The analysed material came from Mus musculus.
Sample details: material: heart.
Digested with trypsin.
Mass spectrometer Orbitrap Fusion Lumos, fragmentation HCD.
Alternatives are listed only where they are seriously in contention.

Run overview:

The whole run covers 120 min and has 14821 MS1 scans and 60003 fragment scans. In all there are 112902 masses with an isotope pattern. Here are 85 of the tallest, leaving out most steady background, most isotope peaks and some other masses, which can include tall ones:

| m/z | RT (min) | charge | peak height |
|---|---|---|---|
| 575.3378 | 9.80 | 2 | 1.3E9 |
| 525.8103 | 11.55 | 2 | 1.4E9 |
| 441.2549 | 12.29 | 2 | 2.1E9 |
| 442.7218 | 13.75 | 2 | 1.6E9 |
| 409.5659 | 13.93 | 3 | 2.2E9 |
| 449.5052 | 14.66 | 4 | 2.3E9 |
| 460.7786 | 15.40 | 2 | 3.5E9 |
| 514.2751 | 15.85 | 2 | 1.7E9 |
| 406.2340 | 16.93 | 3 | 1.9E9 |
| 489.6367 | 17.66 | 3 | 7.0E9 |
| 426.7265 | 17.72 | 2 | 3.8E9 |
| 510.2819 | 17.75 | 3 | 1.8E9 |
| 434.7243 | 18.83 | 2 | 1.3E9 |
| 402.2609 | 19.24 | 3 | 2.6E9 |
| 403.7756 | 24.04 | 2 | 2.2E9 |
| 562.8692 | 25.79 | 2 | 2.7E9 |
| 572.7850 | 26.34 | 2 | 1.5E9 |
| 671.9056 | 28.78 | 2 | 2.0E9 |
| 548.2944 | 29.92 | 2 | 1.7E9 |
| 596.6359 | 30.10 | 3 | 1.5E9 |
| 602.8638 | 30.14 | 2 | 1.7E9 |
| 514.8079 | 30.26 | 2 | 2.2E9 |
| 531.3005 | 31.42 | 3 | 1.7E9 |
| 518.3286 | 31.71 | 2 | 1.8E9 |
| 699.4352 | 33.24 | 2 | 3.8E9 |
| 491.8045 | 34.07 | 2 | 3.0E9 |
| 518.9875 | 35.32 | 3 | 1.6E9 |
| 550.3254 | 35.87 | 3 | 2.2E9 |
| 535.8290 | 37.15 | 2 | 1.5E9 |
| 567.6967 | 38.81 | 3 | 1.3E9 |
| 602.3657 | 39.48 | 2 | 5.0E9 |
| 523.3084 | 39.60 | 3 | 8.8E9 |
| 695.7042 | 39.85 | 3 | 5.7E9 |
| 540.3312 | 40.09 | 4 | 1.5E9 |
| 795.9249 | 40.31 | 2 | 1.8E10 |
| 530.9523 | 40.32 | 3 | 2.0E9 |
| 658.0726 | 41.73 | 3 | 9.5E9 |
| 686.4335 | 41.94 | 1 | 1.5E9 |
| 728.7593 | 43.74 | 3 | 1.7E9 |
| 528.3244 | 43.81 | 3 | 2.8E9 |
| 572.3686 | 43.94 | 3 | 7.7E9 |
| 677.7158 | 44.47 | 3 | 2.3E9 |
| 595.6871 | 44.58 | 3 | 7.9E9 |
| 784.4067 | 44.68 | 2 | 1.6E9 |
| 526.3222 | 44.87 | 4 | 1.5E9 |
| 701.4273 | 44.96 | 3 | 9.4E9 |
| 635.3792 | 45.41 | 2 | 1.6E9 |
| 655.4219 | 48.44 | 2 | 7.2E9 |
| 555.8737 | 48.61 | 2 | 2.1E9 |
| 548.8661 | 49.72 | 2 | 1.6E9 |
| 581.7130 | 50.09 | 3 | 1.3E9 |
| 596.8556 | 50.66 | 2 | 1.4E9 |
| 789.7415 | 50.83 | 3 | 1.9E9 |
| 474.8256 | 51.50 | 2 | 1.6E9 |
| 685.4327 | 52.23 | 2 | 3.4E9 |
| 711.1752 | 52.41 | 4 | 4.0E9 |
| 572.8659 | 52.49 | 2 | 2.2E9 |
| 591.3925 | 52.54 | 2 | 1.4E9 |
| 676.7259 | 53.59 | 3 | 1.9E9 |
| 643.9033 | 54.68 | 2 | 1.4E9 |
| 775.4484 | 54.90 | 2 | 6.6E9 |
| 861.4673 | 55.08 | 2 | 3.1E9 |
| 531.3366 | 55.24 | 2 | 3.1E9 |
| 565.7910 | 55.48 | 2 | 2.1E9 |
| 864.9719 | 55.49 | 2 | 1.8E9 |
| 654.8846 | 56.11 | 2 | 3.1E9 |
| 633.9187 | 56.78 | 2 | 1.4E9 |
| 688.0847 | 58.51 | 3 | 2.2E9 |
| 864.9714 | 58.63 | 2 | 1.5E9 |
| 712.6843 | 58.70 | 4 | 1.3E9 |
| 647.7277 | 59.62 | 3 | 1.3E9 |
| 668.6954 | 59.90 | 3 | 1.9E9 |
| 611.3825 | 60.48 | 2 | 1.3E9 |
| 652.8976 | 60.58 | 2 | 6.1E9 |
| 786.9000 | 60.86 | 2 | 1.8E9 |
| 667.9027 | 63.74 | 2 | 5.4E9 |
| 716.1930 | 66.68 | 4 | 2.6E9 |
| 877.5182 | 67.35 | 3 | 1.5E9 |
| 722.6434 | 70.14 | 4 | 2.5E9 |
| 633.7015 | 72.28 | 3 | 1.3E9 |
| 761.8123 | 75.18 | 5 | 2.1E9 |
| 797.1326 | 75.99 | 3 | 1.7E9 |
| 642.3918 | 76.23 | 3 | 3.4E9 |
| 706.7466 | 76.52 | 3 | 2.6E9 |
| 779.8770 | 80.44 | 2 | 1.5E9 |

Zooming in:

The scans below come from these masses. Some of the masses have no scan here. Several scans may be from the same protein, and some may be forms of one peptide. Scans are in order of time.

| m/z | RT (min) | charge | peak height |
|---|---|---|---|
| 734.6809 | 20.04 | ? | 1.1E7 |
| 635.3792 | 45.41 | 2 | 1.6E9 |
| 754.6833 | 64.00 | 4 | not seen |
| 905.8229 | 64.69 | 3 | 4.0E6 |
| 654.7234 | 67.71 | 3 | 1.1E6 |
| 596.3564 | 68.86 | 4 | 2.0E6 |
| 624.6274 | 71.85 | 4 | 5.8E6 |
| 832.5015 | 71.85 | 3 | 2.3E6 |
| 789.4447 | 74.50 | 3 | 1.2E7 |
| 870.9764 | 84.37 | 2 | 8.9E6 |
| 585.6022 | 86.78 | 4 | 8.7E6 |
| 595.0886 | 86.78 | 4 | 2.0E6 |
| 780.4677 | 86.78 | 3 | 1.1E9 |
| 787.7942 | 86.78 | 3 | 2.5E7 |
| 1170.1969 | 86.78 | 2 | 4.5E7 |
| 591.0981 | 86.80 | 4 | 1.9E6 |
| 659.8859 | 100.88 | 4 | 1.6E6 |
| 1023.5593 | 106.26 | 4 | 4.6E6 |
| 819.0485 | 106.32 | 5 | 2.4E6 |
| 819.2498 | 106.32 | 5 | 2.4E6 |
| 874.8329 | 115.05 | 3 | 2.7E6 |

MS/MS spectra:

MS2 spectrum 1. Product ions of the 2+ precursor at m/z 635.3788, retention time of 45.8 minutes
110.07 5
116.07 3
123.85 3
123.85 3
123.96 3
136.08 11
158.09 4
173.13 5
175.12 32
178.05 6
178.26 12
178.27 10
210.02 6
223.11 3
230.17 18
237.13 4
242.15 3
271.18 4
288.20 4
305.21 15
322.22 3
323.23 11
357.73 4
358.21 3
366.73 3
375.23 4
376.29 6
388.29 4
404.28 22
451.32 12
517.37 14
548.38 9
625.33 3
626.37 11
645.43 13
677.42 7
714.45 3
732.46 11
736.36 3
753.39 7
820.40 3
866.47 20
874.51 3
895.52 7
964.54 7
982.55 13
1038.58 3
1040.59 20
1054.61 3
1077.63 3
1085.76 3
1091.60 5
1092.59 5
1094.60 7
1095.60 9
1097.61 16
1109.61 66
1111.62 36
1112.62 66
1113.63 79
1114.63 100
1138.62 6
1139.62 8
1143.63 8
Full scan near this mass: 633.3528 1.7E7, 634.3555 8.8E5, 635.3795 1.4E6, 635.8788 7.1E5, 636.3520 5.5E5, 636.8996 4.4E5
Annotated peaks: {"y(1) +R": 175.12, "y(2) +I": 288.20, "y(3) +S": 375.23, "y(5) +SY": 625.33, "y(6) +Q": 753.39, "y(7) +I": 866.47, "b(1) +(tmtpro)-V": 404.28, "b(2) +I": 517.37, "b(3) +Q": 645.43, "b(4) +S": 732.46, "b(5) +Y": 895.52, "b(6) +S": 982.55, "y(1)-NH3": 158.09, "y(2)-NH3": 271.18, "y(3)-NH3": 358.21, "y(6)-NH3": 736.36, "b(4)-H2O": 714.45, "b(6)-H2O": 964.54, "b(7)-H2O": 1077.63, "a(1)": 376.29, "p-H2O^2": 626.37, "imm(Y)": 136.08, "intact tag": 305.21}
ID: (tmtpro)-VIQSYSIR
Assignment confidence: firm

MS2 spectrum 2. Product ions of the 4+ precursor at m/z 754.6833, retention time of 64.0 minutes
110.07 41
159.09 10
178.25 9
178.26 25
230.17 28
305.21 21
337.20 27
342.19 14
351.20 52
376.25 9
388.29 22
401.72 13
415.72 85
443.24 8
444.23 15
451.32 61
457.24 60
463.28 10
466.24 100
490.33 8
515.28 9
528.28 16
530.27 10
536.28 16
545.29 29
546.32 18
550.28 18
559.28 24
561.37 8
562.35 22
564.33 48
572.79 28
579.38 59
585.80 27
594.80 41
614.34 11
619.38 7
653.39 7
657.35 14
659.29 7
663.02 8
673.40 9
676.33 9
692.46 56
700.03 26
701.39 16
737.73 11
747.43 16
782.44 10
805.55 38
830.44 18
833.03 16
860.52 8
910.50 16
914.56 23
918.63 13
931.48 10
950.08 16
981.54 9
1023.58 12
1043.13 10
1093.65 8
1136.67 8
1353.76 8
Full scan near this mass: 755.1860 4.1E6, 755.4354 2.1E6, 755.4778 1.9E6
Annotated peaks: {"y(1) +K(tmtpro)": 451.32, "y(2) +Q": 579.38, "y(3) +L": 692.46, "y(4) +L": 805.55, "y(5) +I": 918.63, "y(9)^2": 833.03, "y(10)^2 +Y": 914.56, "y(11)^2 +A": 950.08, "y(12)^2 +W": 1043.13, "y(13)^2 +T": 1093.65, "b(1) +(tmtpro)-A": 376.25, "b(2) +S": 463.28, "b(3) +T": 564.33, "b(4) +H": 701.39, "b(4)^2": 351.20, "b(5) +E": 830.44, "b(5)^2": 415.72, "b(6) +T": 931.48, "b(6)^2": 466.24, "b(7)^2 +W": 559.28, "b(8)^2 +A": 594.80, "b(9)^2 +Y": 676.33, "b(11)^3 +GK(tmtpro)": 614.34, "b(12)^3 +E": 657.35, "b(13)^3 +Q": 700.03, "b(14)^3 +I": 737.73, "y(2)-H2O": 561.37, "y(2)-NH3": 562.35, "b(3)-H2O": 546.32, "b(4)-H2O^2": 342.19, "b(6)-H2O^2": 457.24, "b(7)-H2O^2": 550.28, "b(8)-H2O^2": 585.80, "a(4)": 673.40, "int. GK(tmtpro)": 490.33, "int. GK(tmtpro)E": 619.38, "int. YGK(tmtpro)": 653.39, "int. GK(tmtpro)EQ": 747.43, "int. YGK(tmtpro)E": 782.44, "imm(H)": 110.07, "imm(W)": 159.09, "intact tag": 305.21}
ID: (tmtpro)-ASTHETWAYGK(tmtpro)EQILLQK(tmtpro)
Assignment confidence: firm

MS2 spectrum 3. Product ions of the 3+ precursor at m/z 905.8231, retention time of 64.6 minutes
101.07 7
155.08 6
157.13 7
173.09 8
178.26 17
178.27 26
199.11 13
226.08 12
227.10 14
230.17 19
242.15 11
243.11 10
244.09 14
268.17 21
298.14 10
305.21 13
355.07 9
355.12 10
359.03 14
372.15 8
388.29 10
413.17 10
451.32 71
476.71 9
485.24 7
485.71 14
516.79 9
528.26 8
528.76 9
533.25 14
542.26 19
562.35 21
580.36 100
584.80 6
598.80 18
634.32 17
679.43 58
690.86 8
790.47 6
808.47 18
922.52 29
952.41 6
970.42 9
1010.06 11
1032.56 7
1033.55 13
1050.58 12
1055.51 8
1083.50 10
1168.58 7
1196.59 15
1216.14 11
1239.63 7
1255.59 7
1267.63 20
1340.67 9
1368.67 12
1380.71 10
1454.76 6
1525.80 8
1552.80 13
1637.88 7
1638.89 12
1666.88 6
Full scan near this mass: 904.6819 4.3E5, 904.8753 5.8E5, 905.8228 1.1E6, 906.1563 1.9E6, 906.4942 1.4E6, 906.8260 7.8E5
Annotated peaks: {"y(1) +K(tmtpro)": 451.32, "y(2) +E": 580.36, "y(3) +V": 679.43, "y(4) +E": 808.47, "y(5) +N": 922.52, "y(6) +Q": 1050.58, "b(2) +AT": 173.09, "b(12)": 1255.59, "b(13) +I": 1368.67, "b(15) +LA": 1552.80, "y(2)-H2O": 562.35, "y(4)-H2O": 790.47, "y(6)-H2O": 1032.56, "y(6)-NH3": 1033.55, "y(6)-H2O^2": 516.79, "b(2)-H2O": 155.08, "b(3)-H2O": 268.17, "a(13)": 1340.67, "int. PE-CO": 199.11, "int. NE-H2O": 226.08, "int. PE": 227.10, "int. IQ": 242.15, "int. QN": 243.11, "int. NE": 244.09, "int. PEA": 298.14, "int. QNE": 372.15, "int. PEAD": 413.17, "int. IQNE": 485.24, "imm(Q)": 101.07, "intact tag": 305.21}
ID: ATLPEADGERQSILAIQNEVEK(tmtpro)
Assignment confidence: good

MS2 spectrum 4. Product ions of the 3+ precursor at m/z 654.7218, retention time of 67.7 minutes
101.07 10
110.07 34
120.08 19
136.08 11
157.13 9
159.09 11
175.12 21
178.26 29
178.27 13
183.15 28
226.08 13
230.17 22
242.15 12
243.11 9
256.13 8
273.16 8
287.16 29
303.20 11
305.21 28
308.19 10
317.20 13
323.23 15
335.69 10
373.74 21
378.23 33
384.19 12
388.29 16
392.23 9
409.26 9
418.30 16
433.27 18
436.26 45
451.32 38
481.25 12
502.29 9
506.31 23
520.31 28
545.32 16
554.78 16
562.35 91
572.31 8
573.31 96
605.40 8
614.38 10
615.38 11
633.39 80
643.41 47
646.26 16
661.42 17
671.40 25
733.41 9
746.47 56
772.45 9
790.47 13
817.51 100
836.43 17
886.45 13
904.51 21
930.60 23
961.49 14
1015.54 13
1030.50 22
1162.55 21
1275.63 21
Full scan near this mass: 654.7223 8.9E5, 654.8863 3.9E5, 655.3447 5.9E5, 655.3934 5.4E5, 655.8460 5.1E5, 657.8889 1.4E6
Annotated peaks: {"y(1) +K(tmtpro)": 451.32, "y(2) +E(-h2o)": 562.35, "y(3) +V": 661.42, "y(4) +E": 790.47, "y(5) +N": 904.51, "b(1) +(tmtpro)-Q": 433.27, "b(2) +S": 520.31, "b(3) +I": 633.39, "b(4) +L": 746.47, "b(5) +A": 817.51, "b(6) +I": 930.60, "y(2)-NH3": 545.32, "y(3)-H2O": 643.41, "y(4)-H2O": 772.45, "y(6)-NH3": 1015.54, "b(2)-H2O": 502.29, "b(3)-H2O": 615.38, "a(3)": 605.40, "int. IQ": 242.15, "int. QN": 243.11, "imm(Q)": 101.07, "intact tag": 305.21}
ID: (tmtpro)-QSILAIQNEVE(-h2o)K(tmtpro)
Assignment confidence: good

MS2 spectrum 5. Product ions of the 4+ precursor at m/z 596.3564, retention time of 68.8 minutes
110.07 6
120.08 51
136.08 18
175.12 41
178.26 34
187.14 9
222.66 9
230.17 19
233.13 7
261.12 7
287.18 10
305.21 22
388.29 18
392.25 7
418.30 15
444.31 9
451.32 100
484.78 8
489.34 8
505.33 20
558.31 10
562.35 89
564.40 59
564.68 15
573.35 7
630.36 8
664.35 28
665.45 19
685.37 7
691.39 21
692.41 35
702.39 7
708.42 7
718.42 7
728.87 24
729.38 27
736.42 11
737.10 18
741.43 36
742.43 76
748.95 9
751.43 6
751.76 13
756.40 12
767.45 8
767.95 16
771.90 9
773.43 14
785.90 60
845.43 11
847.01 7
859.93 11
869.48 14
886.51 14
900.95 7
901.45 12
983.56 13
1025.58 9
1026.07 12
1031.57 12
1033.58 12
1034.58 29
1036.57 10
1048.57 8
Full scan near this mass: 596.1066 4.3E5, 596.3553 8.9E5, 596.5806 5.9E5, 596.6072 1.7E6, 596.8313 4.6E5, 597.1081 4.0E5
Annotated peaks: {"y(1) +R": 175.12, "y(3) +LR": 444.31, "y(3)^2": 222.66, "y(4) +E": 573.35, "y(4)^2": 287.18, "y(5) +E": 702.39, "y(6) +A": 773.43, "y(7) +L": 886.51, "y(10)^2 +PYI": 630.36, "y(11)^3 +K(tmtpro)": 564.68, "b(1) +(tmtpro)-L": 418.30, "b(2) +A": 489.34, "b(4) +SD": 691.39, "b(5)^2 +K(tmtpro)": 562.35, "b(7)^2 +PY": 692.41, "b(8)^2 +I": 748.95, "y(5)-NH3": 685.37, "y(6)-NH3": 756.40, "y(7)-NH3": 869.48, "imm(Y)": 136.08, "intact tag": 305.21}
ID: (tmtpro)-LASDK(tmtpro)PYILAEELRR
Assignment confidence: firm

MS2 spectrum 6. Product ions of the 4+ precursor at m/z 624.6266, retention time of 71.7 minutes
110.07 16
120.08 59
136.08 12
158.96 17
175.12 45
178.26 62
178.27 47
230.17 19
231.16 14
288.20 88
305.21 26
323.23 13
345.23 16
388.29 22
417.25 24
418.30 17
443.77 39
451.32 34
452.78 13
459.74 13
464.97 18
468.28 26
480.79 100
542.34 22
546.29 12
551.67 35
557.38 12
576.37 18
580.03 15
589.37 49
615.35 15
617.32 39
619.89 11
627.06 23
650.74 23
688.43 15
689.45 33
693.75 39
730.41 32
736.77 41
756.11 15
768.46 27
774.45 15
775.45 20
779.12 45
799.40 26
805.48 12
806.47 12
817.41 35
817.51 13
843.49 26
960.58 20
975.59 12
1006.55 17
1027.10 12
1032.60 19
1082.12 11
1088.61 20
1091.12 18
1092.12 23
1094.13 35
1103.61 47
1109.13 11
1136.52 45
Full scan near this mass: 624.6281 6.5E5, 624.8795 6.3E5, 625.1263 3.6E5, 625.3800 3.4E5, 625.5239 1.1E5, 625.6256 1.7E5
Annotated peaks: {"y(1) +R": 175.12, "y(2) +L": 288.20, "y(3) +E": 417.25, "y(4) +E": 546.29, "y(5) +A": 617.32, "y(6) +L": 730.41, "y(7) +I": 843.49, "y(8) +Y": 1006.55, "y(9) +P": 1103.61, "y(10)^2 +K(tmtpro)": 768.46, "b(1)^2 +(tmtpro)-R": 231.16, "b(6)": 960.58, "b(6)^2": 480.79, "b(7)^3 +K(tmtpro)": 464.97, "b(9)^3 +PY": 551.67, "b(10)^3 +I": 589.37, "b(11)^3 +L": 627.06, "b(12)^3 +A": 650.74, "b(13)^3 +E": 693.75, "b(14)^3 +E": 736.77, "b(2)-NH3": 557.38, "b(7)-NH3^2": 688.43, "imm(Y)": 136.08, "intact tag": 305.21}
ID: (tmtpro)-RILASDK(tmtpro)PYILAEELR
Assignment confidence: firm

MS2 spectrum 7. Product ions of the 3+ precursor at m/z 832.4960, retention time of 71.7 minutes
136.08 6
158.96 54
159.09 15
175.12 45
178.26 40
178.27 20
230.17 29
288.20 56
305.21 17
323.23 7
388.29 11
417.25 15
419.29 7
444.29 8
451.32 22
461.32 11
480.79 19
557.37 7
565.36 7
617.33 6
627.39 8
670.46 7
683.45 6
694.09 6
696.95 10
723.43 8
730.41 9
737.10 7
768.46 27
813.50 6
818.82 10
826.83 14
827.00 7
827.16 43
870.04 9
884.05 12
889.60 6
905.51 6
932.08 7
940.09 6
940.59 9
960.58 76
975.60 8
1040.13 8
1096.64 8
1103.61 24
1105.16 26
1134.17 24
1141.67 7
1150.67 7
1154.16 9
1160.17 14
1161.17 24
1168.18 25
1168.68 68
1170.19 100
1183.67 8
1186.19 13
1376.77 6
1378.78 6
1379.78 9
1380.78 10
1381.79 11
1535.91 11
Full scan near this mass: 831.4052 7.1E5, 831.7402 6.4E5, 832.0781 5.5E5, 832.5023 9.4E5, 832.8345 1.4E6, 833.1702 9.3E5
The same neutral mass as scan 6, at another charge and at about the same time. Shared peaks include that scan's b(6)^2, y(1), y(2), y(3), y(5), y(6), y(9) and y(10)^2.
Annotated peaks: {"y(1) +R": 175.12, "y(2) +L": 288.20, "y(3) +E": 417.25, "y(5) +AE": 617.33, "y(6) +L": 730.41, "y(9) +PYI": 1103.61, "y(10) +K(tmtpro)": 1535.91, "y(10)^2": 768.46, "b(1) +(tmtpro)-R": 461.32, "b(6)": 960.58, "b(6)^2": 480.79, "b(7)^2 +K(tmtpro)": 696.95, "b(9)^2 +PY": 827.00, "b(11)^2 +IL": 940.09, "b(12)^2 +A": 975.60, "b(13)^2 +E": 1040.13, "b(2)-NH3": 557.37, "b(3)-NH3": 670.46, "p-NH3^3": 826.83, "imm(Y)": 136.08, "intact tag": 305.21, "b(11)^2 M+1": 940.59}
ID: (tmtpro)-RILASDK(tmtpro)PYILAEELR
Assignment confidence: good

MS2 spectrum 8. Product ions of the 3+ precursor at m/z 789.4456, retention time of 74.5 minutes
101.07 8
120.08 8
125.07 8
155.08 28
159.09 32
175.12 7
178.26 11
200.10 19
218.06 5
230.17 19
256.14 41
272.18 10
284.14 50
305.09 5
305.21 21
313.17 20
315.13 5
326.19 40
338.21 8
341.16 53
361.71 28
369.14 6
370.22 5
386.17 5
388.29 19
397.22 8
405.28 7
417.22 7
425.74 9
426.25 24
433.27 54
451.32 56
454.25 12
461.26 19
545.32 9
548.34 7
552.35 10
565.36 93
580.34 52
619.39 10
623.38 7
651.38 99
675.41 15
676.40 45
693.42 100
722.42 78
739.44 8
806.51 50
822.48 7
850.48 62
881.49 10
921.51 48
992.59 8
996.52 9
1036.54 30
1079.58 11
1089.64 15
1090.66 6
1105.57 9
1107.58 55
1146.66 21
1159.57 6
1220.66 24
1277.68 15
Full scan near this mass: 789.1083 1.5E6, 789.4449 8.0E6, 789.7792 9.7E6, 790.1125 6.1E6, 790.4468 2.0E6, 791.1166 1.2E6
Annotated peaks: {"y(1) +K(tmtpro)": 451.32, "y(2) +N": 565.36, "y(3) +Q": 693.42, "y(4) +I": 806.51, "y(5) +W": 992.59, "y(6) +P": 1089.64, "y(6)^2": 545.32, "y(7) +G": 1146.66, "b(1) +(tmtpro)-Q": 433.27, "b(2) +F": 580.34, "b(3) +A": 651.38, "b(4) +A": 722.42, "b(5) +Q": 850.48, "b(6) +A": 921.51, "b(7) +N(deam)": 1036.54, "b(8) +A": 1107.58, "b(9) +I": 1220.66, "b(10) +G": 1277.68, "y(2)-NH3": 548.34, "y(3)-H2O": 675.41, "y(3)-NH3": 676.40, "a(1)": 405.28, "a(2)": 552.35, "a(3)": 623.38, "a(5)": 822.48, "a(8)": 1079.58, "int. GP": 155.08, "int. AQ": 200.10, "int. PW-CO": 256.14, "int. PW": 284.14, "int. QAN(deam)": 315.13, "int. GPW": 341.16, "int. AQAN(deam)": 386.17, "int. PWI": 397.22, "int. IGPW": 454.25, "imm(Q)": 101.07, "imm(F)": 120.08, "imm(W)": 159.09, "intact tag": 305.21}
ID: (tmtpro)-QFAAQAN(deam)AIGPWIQNK(tmtpro)
Assignment confidence: firm

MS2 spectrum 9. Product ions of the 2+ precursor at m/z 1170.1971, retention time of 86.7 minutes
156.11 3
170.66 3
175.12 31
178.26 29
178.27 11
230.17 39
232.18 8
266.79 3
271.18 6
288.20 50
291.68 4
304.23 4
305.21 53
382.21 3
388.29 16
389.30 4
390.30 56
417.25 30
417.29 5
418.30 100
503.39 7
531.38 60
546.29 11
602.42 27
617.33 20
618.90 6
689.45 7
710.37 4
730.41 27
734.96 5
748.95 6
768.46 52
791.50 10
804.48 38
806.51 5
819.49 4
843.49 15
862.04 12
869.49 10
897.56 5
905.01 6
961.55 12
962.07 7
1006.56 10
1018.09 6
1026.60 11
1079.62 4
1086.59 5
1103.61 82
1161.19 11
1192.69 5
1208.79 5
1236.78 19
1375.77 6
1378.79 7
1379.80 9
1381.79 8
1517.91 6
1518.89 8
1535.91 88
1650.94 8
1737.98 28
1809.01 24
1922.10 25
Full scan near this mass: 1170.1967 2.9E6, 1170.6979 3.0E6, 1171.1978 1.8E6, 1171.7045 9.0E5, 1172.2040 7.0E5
Relative to scan 7, the neutral mass is about 156.09 Da lighter. Shared peaks include scan 7's y(1), y(2), y(3), y(5), y(6), y(9), y(10) and y(10)^2. Shifted by that mass, divided by the ion's charge: that scan's b(6) to 804.48 (b(5) here), b(9)^2 to 748.95 (b(8)^2 here), b(11)^2 to 862.04 (b(10)^2 here), b(12)^2 to 897.56 (b(11)^2 here), b(13)^2 to 962.07 (b(12)^2 here).
Annotated peaks: {"y(1) +R": 175.12, "y(2) +L": 288.20, "y(3) +E": 417.25, "y(4) +E": 546.29, "y(5) +A": 617.33, "y(6) +L": 730.41, "y(7) +I": 843.49, "y(8) +Y": 1006.56, "y(9) +P": 1103.61, "y(10) +K(tmtpro)": 1535.91, "y(10)^2": 768.46, "y(11) +D": 1650.94, "y(12) +S": 1737.98, "y(12)^2": 869.49, "y(13) +A": 1809.01, "y(13)^2": 905.01, "y(14) +L": 1922.10, "y(14)^2": 961.55, "b(1) +(tmtpro)-I": 418.30, "b(2) +L": 531.38, "b(3) +A": 602.42, "b(4) +S": 689.45, "b(5) +D": 804.48, "b(6) +K(tmtpro)": 1236.78, "b(8)^2 +PY": 748.95, "b(10)^2 +IL": 862.04, "b(11)^2 +A": 897.56, "b(12)^2 +E": 962.07, "b(13)^2 +E": 1026.60, "y(2)-NH3": 271.18, "y(9)-NH3": 1086.59, "y(10)-H2O": 1517.91, "y(10)-NH3": 1518.89, "b(13)-NH3^2": 1018.09, "a(1)": 390.30, "a(2)": 503.39, "a(6)": 1208.79, "p-H2O^2": 1161.19, "int. K(tmtpro)PYI": 806.51, "intact tag": 305.21}
ID: (tmtpro)-ILASDK(tmtpro)PYILAEELR
Assignment confidence: firm

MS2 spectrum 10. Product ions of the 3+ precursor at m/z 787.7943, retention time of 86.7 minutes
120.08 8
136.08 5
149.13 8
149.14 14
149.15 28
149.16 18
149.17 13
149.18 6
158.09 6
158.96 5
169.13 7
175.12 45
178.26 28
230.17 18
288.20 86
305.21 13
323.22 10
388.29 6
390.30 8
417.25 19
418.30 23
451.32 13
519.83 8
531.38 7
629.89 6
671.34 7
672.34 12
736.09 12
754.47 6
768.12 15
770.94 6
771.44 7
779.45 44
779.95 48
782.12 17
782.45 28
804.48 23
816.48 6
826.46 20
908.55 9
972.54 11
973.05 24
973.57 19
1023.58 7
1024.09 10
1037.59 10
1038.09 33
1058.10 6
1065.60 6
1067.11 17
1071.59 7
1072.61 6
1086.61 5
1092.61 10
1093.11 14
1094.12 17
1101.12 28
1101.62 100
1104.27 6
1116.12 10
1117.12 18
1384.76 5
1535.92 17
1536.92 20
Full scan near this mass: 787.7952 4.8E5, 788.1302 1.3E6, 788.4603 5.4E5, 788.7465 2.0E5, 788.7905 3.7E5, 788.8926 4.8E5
Against scan 9, the neutral mass is about 21.98 Da heavier. Recurring here: scan 9's b(1), b(2), y(1), y(2), y(3) and y(10). Moved by the same mass, divided by the ion's charge: scan 9's b(5) to 826.46, b(11)^2 to 908.55, b(13)^2 to 1037.59, y(14)^2 to 972.54.
Annotated peaks: {"y(1) +R": 175.12, "y(2) +L": 288.20, "y(3) +E": 417.25, "y(10)": 1535.92, "y(14)^2": 972.54, "b(1) +(tmtpro)-I": 418.30, "b(2) +L": 531.38, "b(5) +ASD(na)": 826.46, "b(6)^2 +K(tmtpro)": 629.89, "b(9)^2 +PYI": 816.48, "b(11)^2 +LA": 908.55, "b(13)^2 +EE": 1037.59, "y(1)-NH3": 158.09, "a(1)": 390.30, "p-NH3^3": 782.12, "imm(Y)": 136.08, "intact tag": 305.21, "p-NH3^3 M+1": 782.45, "y(14)^2 M+1": 973.05, "y(10) M+1": 1536.92}
ID: (tmtpro)-ILASDK(tmtpro)PYILAEELR, carrying a sodium ion in place of a proton (+21.982 Da) at an undetermined site
Assignment confidence: good

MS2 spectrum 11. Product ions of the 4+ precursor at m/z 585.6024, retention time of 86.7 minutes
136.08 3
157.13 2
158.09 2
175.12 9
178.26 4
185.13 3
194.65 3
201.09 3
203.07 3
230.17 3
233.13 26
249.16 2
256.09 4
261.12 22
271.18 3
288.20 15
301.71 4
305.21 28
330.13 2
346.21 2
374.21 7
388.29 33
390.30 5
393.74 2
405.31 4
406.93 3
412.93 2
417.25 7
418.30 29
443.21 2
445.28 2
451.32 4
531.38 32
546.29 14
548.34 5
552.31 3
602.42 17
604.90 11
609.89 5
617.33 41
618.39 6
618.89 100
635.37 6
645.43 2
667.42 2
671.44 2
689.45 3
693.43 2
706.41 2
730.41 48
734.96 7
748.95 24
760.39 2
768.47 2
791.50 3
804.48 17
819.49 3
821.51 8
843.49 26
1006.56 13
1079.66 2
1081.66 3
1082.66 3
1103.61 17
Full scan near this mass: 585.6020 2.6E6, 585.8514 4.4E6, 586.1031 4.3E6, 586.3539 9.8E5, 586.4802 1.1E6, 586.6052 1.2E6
Same neutral mass as scan 9, in a different charge state and at about the same time. The peaks in common include that scan's y(2), y(3), y(4), y(5), y(6), y(7), y(8) and y(9).
Annotated peaks: {"y(1) +R": 175.12, "y(2) +L": 288.20, "y(3) +E": 417.25, "y(4) +E": 546.29, "y(5) +A": 617.33, "y(6) +L": 730.41, "y(7) +I": 843.49, "y(8) +Y": 1006.56, "y(9) +P": 1103.61, "y(9)^2": 552.31, "b(1) +(tmtpro)-I": 418.30, "b(2) +L": 531.38, "b(3) +A": 602.42, "b(4) +S": 689.45, "b(5) +D": 804.48, "b(6)^2 +K(tmtpro)": 618.89, "b(7)^2 +P": 667.42, "b(8)^2 +Y": 748.95, "y(1)-NH3": 158.09, "y(2)-NH3": 271.18, "b(4)-H2O": 671.44, "b(6)-H2O^2": 609.89, "a(1)": 390.30, "int. LA-CO": 157.13, "int. LA": 185.13, "int. AE": 201.09, "int. SD": 203.07, "int. PY-CO": 233.13, "int. PY": 261.12, "int. AEE": 330.13, "int. PYI": 374.21, "int. LAEE": 443.21, "int. DK(tmtpro)": 548.34, "int. SDK(tmtpro)": 635.37, "int. K(tmtpro)PY": 693.43, "int. ASDK(tmtpro)": 706.41, "imm(Y)": 136.08, "intact tag": 305.21}
ID: (tmtpro)-ILASDK(tmtpro)PYILAEELR
Assignment confidence: firm

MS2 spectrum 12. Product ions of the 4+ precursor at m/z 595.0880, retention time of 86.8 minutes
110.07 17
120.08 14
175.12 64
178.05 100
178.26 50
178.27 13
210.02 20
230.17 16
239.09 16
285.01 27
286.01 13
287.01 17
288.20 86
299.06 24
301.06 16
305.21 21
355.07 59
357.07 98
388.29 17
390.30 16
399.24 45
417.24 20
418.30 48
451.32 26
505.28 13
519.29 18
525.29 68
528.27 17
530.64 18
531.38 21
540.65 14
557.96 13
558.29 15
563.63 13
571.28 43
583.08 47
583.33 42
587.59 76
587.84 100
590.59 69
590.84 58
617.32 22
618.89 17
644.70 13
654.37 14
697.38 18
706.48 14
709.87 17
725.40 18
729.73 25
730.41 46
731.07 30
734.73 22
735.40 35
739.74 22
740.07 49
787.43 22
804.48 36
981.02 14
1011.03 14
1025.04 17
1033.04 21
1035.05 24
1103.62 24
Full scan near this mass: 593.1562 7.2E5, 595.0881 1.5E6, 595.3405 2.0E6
Annotated peaks: no assignments
ID: unassigned

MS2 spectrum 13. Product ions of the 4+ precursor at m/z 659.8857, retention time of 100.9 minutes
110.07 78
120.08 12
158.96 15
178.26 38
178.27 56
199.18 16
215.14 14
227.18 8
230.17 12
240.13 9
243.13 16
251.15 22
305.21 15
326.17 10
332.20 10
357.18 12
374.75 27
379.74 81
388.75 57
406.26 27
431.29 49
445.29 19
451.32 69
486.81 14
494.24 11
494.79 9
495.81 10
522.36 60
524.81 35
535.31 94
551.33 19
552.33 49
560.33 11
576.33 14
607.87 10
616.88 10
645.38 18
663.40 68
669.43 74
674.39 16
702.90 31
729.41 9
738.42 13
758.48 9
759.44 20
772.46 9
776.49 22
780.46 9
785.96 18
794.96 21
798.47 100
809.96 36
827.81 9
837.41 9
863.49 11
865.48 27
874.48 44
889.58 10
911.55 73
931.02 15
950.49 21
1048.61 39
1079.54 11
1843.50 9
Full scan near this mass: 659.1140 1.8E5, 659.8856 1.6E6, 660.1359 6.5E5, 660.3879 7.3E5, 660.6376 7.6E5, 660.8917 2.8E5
Annotated peaks: {"y(1) +K(tmtpro)": 451.32, "y(2) +A": 522.36, "y(3) +F": 669.43, "y(4) +E": 798.47, "y(5) +L": 911.55, "y(6) +H": 1048.61, "y(6)^2": 524.81, "y(8)^2 +QL": 645.38, "y(9)^2 +D": 702.90, "y(10)^2 +I": 759.44, "y(11)^2 +T": 809.96, "y(12)^2 +E": 874.48, "y(13)^2 +L": 931.02, "b(3) +TEK(tmtpro)": 663.40, "b(3)^2": 332.20, "b(4) +L": 776.49, "b(4)^2": 388.75, "b(5) +L": 889.58, "b(5)^2": 445.29, "b(7)^2 +ET": 560.33, "b(8)^2 +I": 616.88, "b(9)^2 +D": 674.39, "b(10)^2 +Q": 738.42, "b(11)^2 +L": 794.96, "b(12)^2 +H": 863.49, "b(16)^3": 729.41, "y(4)-H2O": 780.46, "y(12)-H2O^2": 865.48, "b(4)-H2O": 758.48, "b(4)-H2O^2": 379.74, "b(7)-H2O^2": 551.33, "b(8)-H2O^2": 607.87, "b(11)-H2O^2": 785.96, "int. LL-CO": 199.18, "int. TI": 215.14, "int. LL": 227.18, "int. LE": 243.13, "int. LH": 251.15, "int. IDQ": 357.18, "int. DQLH": 494.24, "imm(H)": 110.07, "imm(F)": 120.08, "intact tag": 305.21}
ID: TEK(tmtpro)LLETIDQLHLEFAK(tmtpro)
Assignment confidence: firm

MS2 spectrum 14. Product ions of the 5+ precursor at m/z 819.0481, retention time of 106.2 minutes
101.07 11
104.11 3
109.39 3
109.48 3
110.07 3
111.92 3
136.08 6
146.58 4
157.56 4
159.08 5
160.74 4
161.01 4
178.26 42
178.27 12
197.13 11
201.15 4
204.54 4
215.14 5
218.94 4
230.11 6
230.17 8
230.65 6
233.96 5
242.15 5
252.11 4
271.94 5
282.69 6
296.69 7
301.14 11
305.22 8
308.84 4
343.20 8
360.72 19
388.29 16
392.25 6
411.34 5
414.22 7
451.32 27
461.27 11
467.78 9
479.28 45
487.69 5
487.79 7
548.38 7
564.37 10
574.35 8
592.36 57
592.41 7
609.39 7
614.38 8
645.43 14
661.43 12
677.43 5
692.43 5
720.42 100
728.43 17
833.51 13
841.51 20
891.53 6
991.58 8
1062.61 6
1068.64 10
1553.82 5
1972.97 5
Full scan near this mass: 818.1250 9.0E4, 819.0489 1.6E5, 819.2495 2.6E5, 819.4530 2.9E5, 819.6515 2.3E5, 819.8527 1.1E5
Annotated peaks: {"y(1) +K(tmtpro)": 451.32, "y(2) +Y": 614.38, "y(3) +N": 728.43, "y(4) +I": 841.51, "y(6) +NI": 1068.64, "b(1) +(tmtpro)-S": 392.25, "b(2) +S": 479.28, "b(3) +I": 592.36, "b(4) +Q": 720.42, "b(5) +I": 833.51, "b(7) +TG": 991.58, "b(8) +A": 1062.61, "b(2)-H2O": 461.27, "b(3)-H2O": 574.35, "a(3)": 564.37, "a(4)": 692.43, "int. TG": 159.08, "int. IT-H2O": 197.13, "int. IT": 215.14, "int. TGA": 230.11, "int. IQ": 242.15, "int. HN": 252.11, "int. QIT": 343.20, "imm(Q)": 101.07, "imm(H)": 110.07, "imm(Y)": 136.08, "intact tag": 305.22}
ID: (tmtpro)-SSIQITGALEDQMNQLK(tmtpro)QYEHNIINYK(tmtpro)
Assignment confidence: good

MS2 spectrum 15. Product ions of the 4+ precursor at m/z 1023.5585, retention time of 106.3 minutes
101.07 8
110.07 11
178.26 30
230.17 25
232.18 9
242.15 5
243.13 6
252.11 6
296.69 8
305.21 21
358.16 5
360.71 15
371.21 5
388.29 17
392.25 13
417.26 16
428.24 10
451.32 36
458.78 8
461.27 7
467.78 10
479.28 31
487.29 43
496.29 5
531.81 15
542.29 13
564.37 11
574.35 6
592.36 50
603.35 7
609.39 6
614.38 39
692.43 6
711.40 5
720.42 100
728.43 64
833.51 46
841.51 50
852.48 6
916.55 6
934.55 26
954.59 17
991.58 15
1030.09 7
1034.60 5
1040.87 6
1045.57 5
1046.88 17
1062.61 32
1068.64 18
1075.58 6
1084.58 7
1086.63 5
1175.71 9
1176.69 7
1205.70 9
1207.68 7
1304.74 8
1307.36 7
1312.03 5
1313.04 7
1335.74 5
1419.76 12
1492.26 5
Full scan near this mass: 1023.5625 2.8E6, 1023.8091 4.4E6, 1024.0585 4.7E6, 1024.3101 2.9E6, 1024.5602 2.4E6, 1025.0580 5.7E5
The same neutral mass as scan 14, in a different charge state and at about the same time. Recurring here: that scan's b(5), b(7), b(8), y(1), y(2), y(3), y(4) and y(6).
Annotated peaks: {"y(1) +K(tmtpro)": 451.32, "y(2) +Y": 614.38, "y(3) +N": 728.43, "y(4) +I": 841.51, "y(5) +I": 954.59, "y(6) +N": 1068.64, "y(7) +H": 1205.70, "y(7)^2": 603.35, "b(1) +(tmtpro)-S": 392.25, "b(2) +S": 479.28, "b(3) +I": 592.36, "b(4) +Q": 720.42, "b(5) +I": 833.51, "b(6) +T": 934.55, "b(7) +G": 991.58, "b(8) +A": 1062.61, "b(9) +L": 1175.71, "b(10) +E": 1304.74, "b(11) +D": 1419.76, "y(3)-NH3": 711.40, "b(2)-H2O": 461.27, "b(3)-H2O": 574.35, "b(6)-H2O": 916.55, "a(3)": 564.37, "a(4)": 692.43, "int. IQ": 242.15, "int. LE": 243.13, "int. HN": 252.11, "int. LED": 358.16, "imm(Q)": 101.07, "imm(H)": 110.07, "intact tag": 305.21}
ID: (tmtpro)-SSIQITGALEDQMNQLK(tmtpro)QYEHNIINYK(tmtpro)
Assignment confidence: firm

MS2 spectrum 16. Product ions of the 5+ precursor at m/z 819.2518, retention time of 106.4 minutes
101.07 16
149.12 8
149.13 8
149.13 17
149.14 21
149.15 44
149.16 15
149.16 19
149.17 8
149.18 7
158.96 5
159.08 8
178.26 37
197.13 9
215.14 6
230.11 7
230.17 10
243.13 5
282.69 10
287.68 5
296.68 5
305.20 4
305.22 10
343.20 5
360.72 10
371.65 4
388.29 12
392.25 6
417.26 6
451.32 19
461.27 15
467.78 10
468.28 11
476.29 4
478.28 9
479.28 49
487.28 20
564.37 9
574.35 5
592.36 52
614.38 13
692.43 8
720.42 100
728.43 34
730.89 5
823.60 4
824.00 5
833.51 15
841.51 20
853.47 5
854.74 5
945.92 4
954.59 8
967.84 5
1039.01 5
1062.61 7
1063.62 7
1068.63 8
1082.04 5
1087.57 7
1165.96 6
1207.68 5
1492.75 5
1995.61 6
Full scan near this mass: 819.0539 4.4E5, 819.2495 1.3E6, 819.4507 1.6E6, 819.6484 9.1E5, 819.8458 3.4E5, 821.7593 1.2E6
Annotated peaks: {"y(1) +K(tmtpro)": 451.32, "y(2) +Y": 614.38, "y(3) +N": 728.43, "y(4) +I": 841.51, "y(5) +I": 954.59, "y(6) +N": 1068.63, "b(1) +(tmtpro)-S": 392.25, "b(2) +S": 479.28, "b(3) +I": 592.36, "b(4) +Q": 720.42, "b(5) +I": 833.51, "b(8) +TGA": 1062.61, "b(2)-H2O": 461.27, "b(3)-H2O": 574.35, "a(3)": 564.37, "a(4)": 692.43, "int. TG": 159.08, "int. IT-H2O": 197.13, "int. IT": 215.14, "int. TGA": 230.11, "int. LE": 243.13, "int. QIT": 343.20, "int. HNII": 478.28, "int. K(tmtpro)QYE": 853.47, "imm(Q)": 101.07, "intact tag": 305.22, "b(8) M+1": 1063.62}
ID: (tmtpro)-SSIQITGALEDQMNQLK(tmtpro)QYEHNIINYK(tmtpro) at M+1
Assignment confidence: fair
Not ruled out: (tmtpro)-SSIQITGALEDQMN(deam)QLK(tmtpro)QYEHNIINYK(tmtpro) (speculative)
Deamidation and a 13C precursor both add about 1 Da.

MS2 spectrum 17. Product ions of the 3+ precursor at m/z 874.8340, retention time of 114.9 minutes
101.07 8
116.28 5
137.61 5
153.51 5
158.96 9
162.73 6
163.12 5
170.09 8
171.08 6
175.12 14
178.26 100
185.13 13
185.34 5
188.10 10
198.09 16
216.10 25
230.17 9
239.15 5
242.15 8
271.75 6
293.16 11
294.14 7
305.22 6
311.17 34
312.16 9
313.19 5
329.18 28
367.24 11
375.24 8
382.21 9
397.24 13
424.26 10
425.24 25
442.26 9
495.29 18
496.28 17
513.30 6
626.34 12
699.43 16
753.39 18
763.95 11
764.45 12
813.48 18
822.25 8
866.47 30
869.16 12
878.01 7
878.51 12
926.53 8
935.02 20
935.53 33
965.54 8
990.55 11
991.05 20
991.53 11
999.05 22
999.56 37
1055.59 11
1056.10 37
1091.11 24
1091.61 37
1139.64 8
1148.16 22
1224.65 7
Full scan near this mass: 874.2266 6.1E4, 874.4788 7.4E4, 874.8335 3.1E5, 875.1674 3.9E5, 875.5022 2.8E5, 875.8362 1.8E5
Against scan 1, the neutral mass is about 1352.74 Da heavier. The peaks in common include scan 1's y(1), y(3), y(6) and y(7).
Annotated peaks: {"y(1) +R": 175.12, "y(3) +SI": 375.24, "y(6) +QSY": 753.39, "y(7) +I": 866.47, "y(8) +V": 965.54, "y(9)^2 +K(tmtpro)": 699.43, "y(10)^2 +E": 763.95, "y(11)^2 +V": 813.48, "y(12)^2 +E": 878.01, "y(13)^2 +N": 935.02, "y(14)^2 +Q": 999.05, "y(15)^2 +I": 1055.59, "y(16)^2 +A": 1091.11, "b(2) +QS": 216.10, "b(3) +I": 329.18, "b(4) +L": 442.26, "b(5) +A": 513.30, "y(13)-NH3^2": 926.53, "y(14)-NH3^2": 990.55, "b(2)-H2O": 198.09, "b(3)-H2O": 311.17, "b(3)-NH3": 312.16, "b(4)-H2O": 424.26, "b(4)-NH3": 425.24, "b(5)-H2O": 495.29, "b(5)-NH3": 496.28, "a(1)": 101.07, "a(2)": 188.10, "p-NH3^3": 869.16, "int. LA": 185.13, "int. IQ": 242.15, "int. AIQ": 313.19, "intact tag": 305.22, "y(10)^2 M+1": 764.45, "y(12)^2 M+1": 878.51, "y(13)^2 M+1": 935.53, "y(14)-NH3^2 M+1": 991.05, "y(14)^2 M+1": 999.56, "y(16)^2 M+1": 1091.61}
ID: QSILAIQNEVEK(tmtpro)VIQSYSIR
Assignment confidence: firm

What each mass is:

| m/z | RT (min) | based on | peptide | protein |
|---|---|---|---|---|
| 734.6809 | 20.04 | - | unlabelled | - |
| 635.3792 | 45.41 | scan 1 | (tmtpro)-VIQSYSIR | Actn2 |
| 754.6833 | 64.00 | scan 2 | (tmtpro)-ASTHETWAYGK(tmtpro)EQILLQK(tmtpro) | Actn2 |
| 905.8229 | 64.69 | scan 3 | ATLPEADGERQSILAIQNEVEK(tmtpro) | Actn2 |
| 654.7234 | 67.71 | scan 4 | (tmtpro)-QSILAIQNEVE(-h2o)K(tmtpro) | Actn2 |
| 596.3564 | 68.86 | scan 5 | (tmtpro)-LASDK(tmtpro)PYILAEELRR | Actn2 |
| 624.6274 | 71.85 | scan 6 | (tmtpro)-RILASDK(tmtpro)PYILAEELR | Actn2 |
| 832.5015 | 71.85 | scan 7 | (tmtpro)-RILASDK(tmtpro)PYILAEELR | Actn2 |
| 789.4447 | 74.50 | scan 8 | (tmtpro)-QFAAQAN(deam)AIGPWIQNK(tmtpro) | Actn2 |
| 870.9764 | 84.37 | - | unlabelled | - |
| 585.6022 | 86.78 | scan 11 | (tmtpro)-ILASDK(tmtpro)PYILAEELR | Actn2 |
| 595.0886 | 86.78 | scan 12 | unlabelled | - |
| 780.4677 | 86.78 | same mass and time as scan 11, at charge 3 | (tmtpro)-ILASDK(tmtpro)PYILAEELR | Actn2 |
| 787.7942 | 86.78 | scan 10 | (tmtpro)-ILASDK(tmtpro)PYILAEELR with a sodium ion in place of a proton (+21.982 Da) (unlocalised) | Actn2 |
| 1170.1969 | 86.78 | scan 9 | (tmtpro)-ILASDK(tmtpro)PYILAEELR | Actn2 |
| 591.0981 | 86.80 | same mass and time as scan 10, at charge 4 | (tmtpro)-ILASDK(tmtpro)PYILAEELR with a sodium ion in place of a proton (+21.982 Da); the site is not settled | Actn2 |
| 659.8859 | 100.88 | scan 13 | TEK(tmtpro)LLETIDQLHLEFAK(tmtpro) | Actn2 |
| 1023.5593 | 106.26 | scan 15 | (tmtpro)-SSIQITGALEDQMNQLK(tmtpro)QYEHNIINYK(tmtpro) | Actn2 |
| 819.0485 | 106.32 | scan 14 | (tmtpro)-SSIQITGALEDQMNQLK(tmtpro)QYEHNIINYK(tmtpro) | Actn2 |
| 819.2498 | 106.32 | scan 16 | (tmtpro)-SSIQITGALEDQMNQLK(tmtpro)QYEHNIINYK(tmtpro) at M+1 (uncertain) | Actn2 |
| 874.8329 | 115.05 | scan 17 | QSILAIQNEVEK(tmtpro)VIQSYSIR | Actn2 |

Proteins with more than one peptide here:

- Scans 1, 2, 3, 4, 5, 6, 7, 8, 9, 10, 11, 13, 14, 15, 16 and 17: 11 peptides of Alpha-actinin-2 (Actn2, Q9JI91). These scans cover residues 410-427, 507-523, 563-592, 641-656, 663-689 and 836-852 of its 894 residues.